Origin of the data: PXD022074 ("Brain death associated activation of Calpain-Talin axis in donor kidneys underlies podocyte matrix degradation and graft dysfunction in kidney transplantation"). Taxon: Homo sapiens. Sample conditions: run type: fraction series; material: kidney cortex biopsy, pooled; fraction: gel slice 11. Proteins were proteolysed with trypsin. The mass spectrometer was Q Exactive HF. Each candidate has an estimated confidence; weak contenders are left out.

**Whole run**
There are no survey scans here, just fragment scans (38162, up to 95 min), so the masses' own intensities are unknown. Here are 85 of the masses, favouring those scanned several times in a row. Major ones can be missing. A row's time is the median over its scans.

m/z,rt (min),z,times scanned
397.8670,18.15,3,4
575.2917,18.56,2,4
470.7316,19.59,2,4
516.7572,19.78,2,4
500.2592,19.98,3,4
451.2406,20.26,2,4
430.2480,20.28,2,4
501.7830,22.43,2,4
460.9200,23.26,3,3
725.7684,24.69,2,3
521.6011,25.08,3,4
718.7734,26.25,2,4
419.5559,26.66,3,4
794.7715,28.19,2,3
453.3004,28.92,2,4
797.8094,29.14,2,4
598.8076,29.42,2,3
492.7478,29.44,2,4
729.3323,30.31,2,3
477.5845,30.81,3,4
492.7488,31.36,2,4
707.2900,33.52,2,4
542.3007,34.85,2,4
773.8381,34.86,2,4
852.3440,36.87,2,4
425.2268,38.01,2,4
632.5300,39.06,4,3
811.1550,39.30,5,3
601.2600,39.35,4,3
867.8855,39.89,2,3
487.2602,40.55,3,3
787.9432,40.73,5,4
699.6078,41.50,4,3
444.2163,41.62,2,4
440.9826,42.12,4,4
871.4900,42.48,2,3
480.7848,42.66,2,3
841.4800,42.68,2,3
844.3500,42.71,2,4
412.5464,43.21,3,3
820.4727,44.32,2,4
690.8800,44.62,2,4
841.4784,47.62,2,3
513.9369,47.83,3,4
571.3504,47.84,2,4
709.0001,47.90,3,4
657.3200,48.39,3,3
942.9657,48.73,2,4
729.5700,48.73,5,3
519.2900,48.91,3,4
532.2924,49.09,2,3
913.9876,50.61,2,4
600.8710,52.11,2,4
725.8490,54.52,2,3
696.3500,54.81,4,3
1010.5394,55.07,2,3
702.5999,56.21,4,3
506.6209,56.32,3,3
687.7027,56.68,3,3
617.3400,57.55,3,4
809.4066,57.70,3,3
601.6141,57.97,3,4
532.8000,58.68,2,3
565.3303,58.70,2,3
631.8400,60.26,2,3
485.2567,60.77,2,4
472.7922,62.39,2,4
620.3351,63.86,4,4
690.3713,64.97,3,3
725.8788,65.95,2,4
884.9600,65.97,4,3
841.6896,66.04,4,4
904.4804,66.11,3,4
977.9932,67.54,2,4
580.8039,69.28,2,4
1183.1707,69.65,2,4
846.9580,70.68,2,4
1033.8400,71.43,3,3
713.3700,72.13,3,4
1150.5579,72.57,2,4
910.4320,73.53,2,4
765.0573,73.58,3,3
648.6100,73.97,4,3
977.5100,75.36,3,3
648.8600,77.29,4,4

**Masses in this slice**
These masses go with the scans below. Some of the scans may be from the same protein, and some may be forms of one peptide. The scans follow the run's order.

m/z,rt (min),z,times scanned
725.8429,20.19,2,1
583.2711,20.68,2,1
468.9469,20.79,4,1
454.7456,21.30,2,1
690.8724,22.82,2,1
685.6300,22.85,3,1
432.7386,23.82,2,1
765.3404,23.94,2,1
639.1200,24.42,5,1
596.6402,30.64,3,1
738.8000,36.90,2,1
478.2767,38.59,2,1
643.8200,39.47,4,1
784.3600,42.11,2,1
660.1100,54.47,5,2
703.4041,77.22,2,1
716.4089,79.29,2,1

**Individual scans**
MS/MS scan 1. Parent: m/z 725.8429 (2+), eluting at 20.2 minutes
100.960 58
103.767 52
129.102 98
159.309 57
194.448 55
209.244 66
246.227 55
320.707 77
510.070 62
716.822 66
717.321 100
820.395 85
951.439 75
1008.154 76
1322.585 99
Ions assigned: 717.321 precursor-17(2+) | 1322.585 y10 | 820.395 y6 | 951.439 y7
Best candidate: KNEQMMEQKER (90%)
Source protein: Guanylate-binding protein 1 (GBP1, P32455)

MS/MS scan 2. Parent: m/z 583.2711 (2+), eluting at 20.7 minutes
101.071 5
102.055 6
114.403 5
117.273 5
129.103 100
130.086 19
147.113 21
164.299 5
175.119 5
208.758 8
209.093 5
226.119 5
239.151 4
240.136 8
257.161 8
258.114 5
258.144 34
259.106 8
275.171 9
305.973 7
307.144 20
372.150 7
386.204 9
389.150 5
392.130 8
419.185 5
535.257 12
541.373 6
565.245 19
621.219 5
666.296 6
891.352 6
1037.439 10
Relative to scan 1, the neutral mass is about 285.14 Da lighter. Shifted by that mass: that scan's y6 to 535.257 (y4 here), y7 to 666.296 (y5 here), y10 to 1037.439 (y8 here).
Ions assigned: 129.103 y1-18 | 258.144 y2-17 | 147.113 y1 | 307.144 b5-18(2+) | 130.086 y1-17 | 535.257 y4 | 1037.439 y8 | 386.204 y3-18 | 275.171 y2 | 257.161 y2-18 | 392.130 int MME | 372.150 int NEQ | 102.055 imm. E | 666.296 y5 | 226.119 b2-17 | 389.150 int EQM | 101.071 imm. Q
Best candidate: KNEQMMEQK (99%)
Source protein: Guanylate-binding protein 1 (GBP1, P32455)

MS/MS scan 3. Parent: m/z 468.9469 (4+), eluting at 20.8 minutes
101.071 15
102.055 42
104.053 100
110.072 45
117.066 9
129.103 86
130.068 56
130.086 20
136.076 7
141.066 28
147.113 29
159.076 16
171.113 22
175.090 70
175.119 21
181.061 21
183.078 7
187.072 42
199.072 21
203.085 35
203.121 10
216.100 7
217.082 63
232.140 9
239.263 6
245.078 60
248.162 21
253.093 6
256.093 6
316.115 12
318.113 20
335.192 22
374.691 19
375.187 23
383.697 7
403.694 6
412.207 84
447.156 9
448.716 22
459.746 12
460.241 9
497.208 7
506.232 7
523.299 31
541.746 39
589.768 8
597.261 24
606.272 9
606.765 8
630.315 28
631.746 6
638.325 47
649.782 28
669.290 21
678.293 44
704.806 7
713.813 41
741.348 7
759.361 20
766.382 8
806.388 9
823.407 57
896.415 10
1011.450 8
Ions assigned: 104.053 imm. M | 129.103 y1-18 | 175.090 a2 | 217.082 int SE | 245.078 int DE | 110.072 imm. H | 678.293 y13(2+) | 102.055 imm. E | 187.072 int AD | 713.813 y14(2+) | 541.746 y10(2+) | 203.085 b2 | 147.113 y1 | 630.315 y6 | 141.066 int GT-18 | 649.782 y12(2+) | 597.261 y11-18(2+) | 448.716 y8(2+) | 335.192 y3 | 248.162 y2 | 669.290 y13-18(2+) | 199.072 int SE-18 | 759.361 y7 | 130.086 y1-17 | 318.113 b3 | 159.076 int GT | 316.115 int ADE | 896.415 y8 | 447.156 b4 | 606.272 y11(2+) | 1011.450 y9 | 216.100 int AGS | 704.806 y14-18(2+) | 741.348 y7-18 | 506.232 y9(2+) | 253.093 int DH
Best candidate: MADEAGSEADHEGTHSTK (99%)
Source protein: Fibrinogen alpha chain (FGA, P02671)

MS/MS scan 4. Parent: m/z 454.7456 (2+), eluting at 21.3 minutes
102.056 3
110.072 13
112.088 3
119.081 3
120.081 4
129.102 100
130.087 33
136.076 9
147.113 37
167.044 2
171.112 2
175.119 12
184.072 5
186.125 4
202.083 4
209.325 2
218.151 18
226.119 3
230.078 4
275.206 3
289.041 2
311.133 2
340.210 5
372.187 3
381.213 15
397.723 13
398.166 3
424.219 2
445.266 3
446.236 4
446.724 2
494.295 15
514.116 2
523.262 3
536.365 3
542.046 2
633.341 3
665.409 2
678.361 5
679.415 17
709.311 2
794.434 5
Ions assigned: 129.102 y1-18 | 147.113 y1 | 130.087 y1-17 | 218.151 y2 | 679.415 y6 | 494.295 y4 | 381.213 y3 | 397.723 y7(2+) | 136.076 imm. Y | 340.210 y6(2+) | 794.434 y7 | 202.083 a2 | 186.125 int GK | 446.236 precursor-17(2+) | 230.078 b2 | 398.166 b4-17
Best candidate: NDGKLYAK (99%)
Source protein: Complement factor H-related protein 5 (CFHR5, Q9BXR6)

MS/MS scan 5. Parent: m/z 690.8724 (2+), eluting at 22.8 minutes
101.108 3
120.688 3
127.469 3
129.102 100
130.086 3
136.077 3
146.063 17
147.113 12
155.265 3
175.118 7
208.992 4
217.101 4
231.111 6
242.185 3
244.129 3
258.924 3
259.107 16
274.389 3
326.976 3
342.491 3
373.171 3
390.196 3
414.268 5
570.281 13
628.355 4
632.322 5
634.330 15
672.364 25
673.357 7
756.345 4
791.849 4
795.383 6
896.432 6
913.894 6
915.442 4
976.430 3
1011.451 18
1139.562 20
Ions assigned: 129.102 y1-18 | 1139.562 y9 | 1011.451 y8 | 634.330 y10(2+) | 570.281 y9(2+) | 147.113 y1 | 896.432 y7 | 795.383 y6 | 632.322 y5 | 390.196 y3 | 130.086 y1-17 | 136.077 imm. Y | 373.171 y3-17 | 242.185 b2 | 101.108 imm. K
Best candidate: LKKDTYIENEK (99%)
Source protein: Dolichyl-diphosphooligosaccharide--protein glycosyltransferase subunit 1 (RPN1, P04843)

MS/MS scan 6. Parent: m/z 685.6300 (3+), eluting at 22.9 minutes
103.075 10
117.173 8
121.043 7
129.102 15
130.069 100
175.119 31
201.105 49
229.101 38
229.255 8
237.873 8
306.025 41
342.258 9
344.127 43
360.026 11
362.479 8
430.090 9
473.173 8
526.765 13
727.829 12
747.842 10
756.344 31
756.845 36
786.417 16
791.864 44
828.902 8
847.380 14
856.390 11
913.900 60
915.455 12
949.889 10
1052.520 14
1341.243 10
Ions assigned: 130.069 a1 | 913.900 y17(2+) | 201.105 a2 | 791.864 y15(2+) | 344.127 b3 | 229.101 b2 | 756.845 y14(2+) isotope | 175.119 y1 | 756.344 y14(2+) | 786.417 y7 | 847.380 y16-18(2+) | 1052.520 y9 | 526.765 y9(2+) | 915.455 y8 | 727.829 y13(2+) | 856.390 y16(2+) | 747.842 y14-17(2+) | 473.173 b4
Best candidate: [+26.0157]-MADEAGSEADHEGTHSTKR (85%)
Source protein: Fibrinogen alpha chain (FGA, P02671)

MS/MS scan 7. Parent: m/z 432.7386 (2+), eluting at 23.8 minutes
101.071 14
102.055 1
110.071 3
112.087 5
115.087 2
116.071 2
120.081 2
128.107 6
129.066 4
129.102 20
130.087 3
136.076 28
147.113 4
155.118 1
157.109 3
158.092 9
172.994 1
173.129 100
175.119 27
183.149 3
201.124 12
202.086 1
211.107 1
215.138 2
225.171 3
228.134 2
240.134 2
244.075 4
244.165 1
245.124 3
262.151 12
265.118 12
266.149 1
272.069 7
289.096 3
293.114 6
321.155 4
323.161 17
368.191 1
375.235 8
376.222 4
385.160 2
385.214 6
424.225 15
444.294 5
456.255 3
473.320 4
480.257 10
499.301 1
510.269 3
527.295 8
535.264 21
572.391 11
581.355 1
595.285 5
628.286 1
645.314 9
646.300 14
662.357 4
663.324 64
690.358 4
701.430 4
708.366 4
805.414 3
Ions assigned: 136.076 imm. Y | 175.119 y1 | 424.225 precursor-17(2+) | 480.257 y4 | 158.092 y1-17 | 527.295 b5 | 112.087 imm. R-17 | 595.285 y5 | 708.366 y6 | 321.155 y2-17 | 690.358 b6 | 157.109 y1-18 | 456.255 b4 | 510.269 b5-17 | 368.191 b3-17 | 499.301 a5
Best candidate: RLDAAYR (99%)
Source protein: YTH domain-containing family protein 3 (YTHDF3, Q7Z739) (or a close relative)

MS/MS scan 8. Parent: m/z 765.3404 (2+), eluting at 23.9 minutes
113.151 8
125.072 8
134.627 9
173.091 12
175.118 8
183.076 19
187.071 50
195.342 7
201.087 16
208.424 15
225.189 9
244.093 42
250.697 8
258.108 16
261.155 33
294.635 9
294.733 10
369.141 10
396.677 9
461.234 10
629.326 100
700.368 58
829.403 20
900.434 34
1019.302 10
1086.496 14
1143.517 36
Ions assigned: 629.326 y7 | 700.368 y8 | 187.071 int GE | 244.093 int GEG | 1143.517 y13 | 900.434 y10 | 261.155 y3 | 829.403 y9 | 183.076 b2-18 | 258.108 b3 | 201.087 b2 | 1086.496 y12 | 173.091 a2 | 369.141 b4-18 | 461.234 y5
Best candidate: EAGEGGEAEAPAAEGGK (99%)
Source protein: Myristoylated alanine-rich C-kinase substrate (MARCKS, P29966)

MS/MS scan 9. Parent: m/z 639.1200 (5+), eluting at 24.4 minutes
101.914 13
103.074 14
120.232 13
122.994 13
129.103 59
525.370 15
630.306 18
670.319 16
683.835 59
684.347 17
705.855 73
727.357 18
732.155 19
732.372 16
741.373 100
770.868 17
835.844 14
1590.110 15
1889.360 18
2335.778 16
Ions assigned: 741.373 b16(2+) | 705.855 b15(2+) | 129.103 y1-18 | 683.835 y13(2+) | 727.357 y14(2+) | 770.868 y15(2+) | 732.372 b16-18(2+)
Best candidate: TAAKGEAAAERPGEAAVASSPSKANGQEN[+0.9840]GHVK (30%) / TAAKGEAAAERPGEAAVASSPSKAN[+0.9840]GQENGHVK (20%)
Positional isomers that this scan does not fully resolve.
Source protein: Myristoylated alanine-rich C-kinase substrate (MARCKS, P29966), if the peptide is right

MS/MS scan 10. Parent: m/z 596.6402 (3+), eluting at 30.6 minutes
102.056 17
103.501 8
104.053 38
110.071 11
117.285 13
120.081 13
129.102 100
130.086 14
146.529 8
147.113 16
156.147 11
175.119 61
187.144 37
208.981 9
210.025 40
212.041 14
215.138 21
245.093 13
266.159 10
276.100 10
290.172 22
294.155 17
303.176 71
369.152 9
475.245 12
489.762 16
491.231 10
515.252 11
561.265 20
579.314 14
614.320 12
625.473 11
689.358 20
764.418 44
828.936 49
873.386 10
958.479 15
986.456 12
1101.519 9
Ions assigned: 175.119 y1 | 828.936 y13(2+) | 764.418 y12(2+) | 104.053 imm. M | 689.358 y5 | 561.265 y4 | 102.056 imm. E | 958.479 a8 | 614.320 b10(2+) | 986.456 b8 | 873.386 b7
Best candidate: MENDRVQLLKEQER (99%)
Source protein: Guanylate-binding protein 1 (GBP1, P32455)

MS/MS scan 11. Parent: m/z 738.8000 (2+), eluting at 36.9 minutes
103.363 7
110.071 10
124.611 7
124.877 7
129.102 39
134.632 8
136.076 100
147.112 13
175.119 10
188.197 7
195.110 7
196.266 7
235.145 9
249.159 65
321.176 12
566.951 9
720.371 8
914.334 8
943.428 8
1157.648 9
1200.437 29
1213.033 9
Ions assigned: no assignments
Best candidate: unidentified

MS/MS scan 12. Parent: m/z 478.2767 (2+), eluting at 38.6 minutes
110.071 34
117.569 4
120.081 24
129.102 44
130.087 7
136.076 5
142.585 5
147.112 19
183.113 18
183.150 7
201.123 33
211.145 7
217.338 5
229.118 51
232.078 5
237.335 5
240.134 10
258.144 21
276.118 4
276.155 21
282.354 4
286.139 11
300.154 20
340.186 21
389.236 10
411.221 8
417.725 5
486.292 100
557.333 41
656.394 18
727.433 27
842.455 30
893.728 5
Ions assigned: 486.292 y4 | 229.118 b2 | 129.102 y1-18 | 557.333 y5 | 201.123 a2 | 842.455 y8 | 727.433 y7 | 340.186 int PLE | 258.144 y2-18 | 276.155 y2 | 300.154 b3 | 147.112 y1 | 656.394 y6 | 286.139 int DAV | 389.236 y3 | 411.221 int APLE | 130.087 y1-17 | 183.150 int PL-28 | 211.145 int PL
Best candidate: IDAVAPLEK (99%)
Source protein: Alcohol dehydrogenase 6 (ADH6, P28332)

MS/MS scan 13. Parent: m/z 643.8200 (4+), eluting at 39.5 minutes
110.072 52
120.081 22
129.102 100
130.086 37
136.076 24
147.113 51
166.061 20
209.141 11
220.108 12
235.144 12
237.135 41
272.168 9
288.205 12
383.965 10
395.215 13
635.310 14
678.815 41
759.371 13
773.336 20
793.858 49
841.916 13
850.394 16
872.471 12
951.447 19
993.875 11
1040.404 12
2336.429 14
Ions assigned: 110.072 imm. H | 793.858 y14(2+) | 237.135 b2-17 | 678.815 y12(2+) | 120.081 imm. F | 850.394 y15(2+) | 635.310 y11(2+) | 759.371 b6 | 872.471 b7
Best candidate: RPEFQTLLTESESEHGERVNGR selected as M+1 (60%)
Source protein: EPM2A-interacting protein 1 (EPM2AIP1, Q7L775), if the peptide is right

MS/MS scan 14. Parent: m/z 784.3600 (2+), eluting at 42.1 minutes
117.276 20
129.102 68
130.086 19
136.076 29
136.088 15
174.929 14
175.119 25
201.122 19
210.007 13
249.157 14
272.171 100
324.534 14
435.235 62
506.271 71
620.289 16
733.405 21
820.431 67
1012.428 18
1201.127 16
Ions assigned: no assignments
Best candidate: unidentified

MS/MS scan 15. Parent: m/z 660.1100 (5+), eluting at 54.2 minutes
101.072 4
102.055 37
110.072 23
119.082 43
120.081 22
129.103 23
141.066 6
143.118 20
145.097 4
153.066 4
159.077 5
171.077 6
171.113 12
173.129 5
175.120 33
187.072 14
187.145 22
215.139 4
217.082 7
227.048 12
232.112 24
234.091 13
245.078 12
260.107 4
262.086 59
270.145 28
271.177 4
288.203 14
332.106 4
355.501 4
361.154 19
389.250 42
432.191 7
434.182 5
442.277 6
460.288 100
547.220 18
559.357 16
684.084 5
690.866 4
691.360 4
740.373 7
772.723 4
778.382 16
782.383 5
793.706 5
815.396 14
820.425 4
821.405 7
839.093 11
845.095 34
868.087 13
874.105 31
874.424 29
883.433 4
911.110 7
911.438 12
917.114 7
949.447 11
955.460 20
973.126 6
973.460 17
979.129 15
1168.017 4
Ions assigned: no assignments
Best candidate: unidentified

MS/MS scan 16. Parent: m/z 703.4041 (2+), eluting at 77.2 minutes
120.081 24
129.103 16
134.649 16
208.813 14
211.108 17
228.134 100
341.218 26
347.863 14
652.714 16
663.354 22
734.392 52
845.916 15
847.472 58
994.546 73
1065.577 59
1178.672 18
Ions assigned: 228.134 b2 | 994.546 y8 | 1065.577 y9 | 847.472 y7 | 734.392 y6 | 341.218 b3 | 120.081 imm. F | 663.354 y5 | 1178.672 y10 | 211.108 b2-17
Best candidate: LNLAFIANLFNR (99%)
Source protein: Plastin-2 (LCP1, P13796)

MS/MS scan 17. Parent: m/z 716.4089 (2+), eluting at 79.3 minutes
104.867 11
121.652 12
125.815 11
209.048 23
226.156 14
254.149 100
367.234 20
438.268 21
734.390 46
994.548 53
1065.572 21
Ions assigned: 254.149 b2 | 994.548 y8 | 734.390 y6 | 438.268 b4 | 1065.572 y9 | 367.234 b3 | 226.156 a2
Best candidate: [+26.0157]-LNLAFIANLFNR (40%)
Source protein: Plastin-2 (LCP1, P13796), if the peptide is right

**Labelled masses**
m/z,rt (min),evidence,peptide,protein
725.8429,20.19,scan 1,KNEQMMEQKER,GBP1
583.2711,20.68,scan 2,KNEQMMEQK,GBP1
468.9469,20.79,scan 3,MADEAGSEADHEGTHSTK,FGA
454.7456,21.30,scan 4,NDGKLYAK,CFHR5
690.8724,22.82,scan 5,LKKDTYIENEK,RPN1
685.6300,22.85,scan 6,[+26.0157]-MADEAGSEADHEGTHSTKR,FGA
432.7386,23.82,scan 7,RLDAAYR,YTHDF3 (or a close relative)
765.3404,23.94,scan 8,EAGEGGEAEAPAAEGGK,MARCKS
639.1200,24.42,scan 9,TAAKGEAAAERPGEAAVASSPSKANGQEN[+0.9840]GHVK (only a guess),"MARCKS, if the peptide is right"
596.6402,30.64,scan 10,MENDRVQLLKEQER,GBP1
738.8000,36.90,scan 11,not assigned,-
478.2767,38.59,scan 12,IDAVAPLEK,ADH6
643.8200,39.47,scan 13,RPEFQTLLTESESEHGERVNGR selected as M+1 (uncertain),"EPM2AIP1, if the peptide is right"
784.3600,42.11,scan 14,not assigned,-
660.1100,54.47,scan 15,not assigned,-
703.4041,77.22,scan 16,LNLAFIANLFNR,LCP1
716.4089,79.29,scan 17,[+26.0157]-LNLAFIANLFNR (only a guess),"LCP1, if the peptide is right"

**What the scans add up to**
- Scans 1, 2 and 10: 3 peptides of Guanylate-binding protein 1 (GBP1, P32455). These scans cover residues 512-522 and 535-548 of its 592 residues.
- Scans 3 and 6: 2 peptides of Fibrinogen alpha chain (FGA, P02671). These scans cover residues 603-621 of its 866 residues.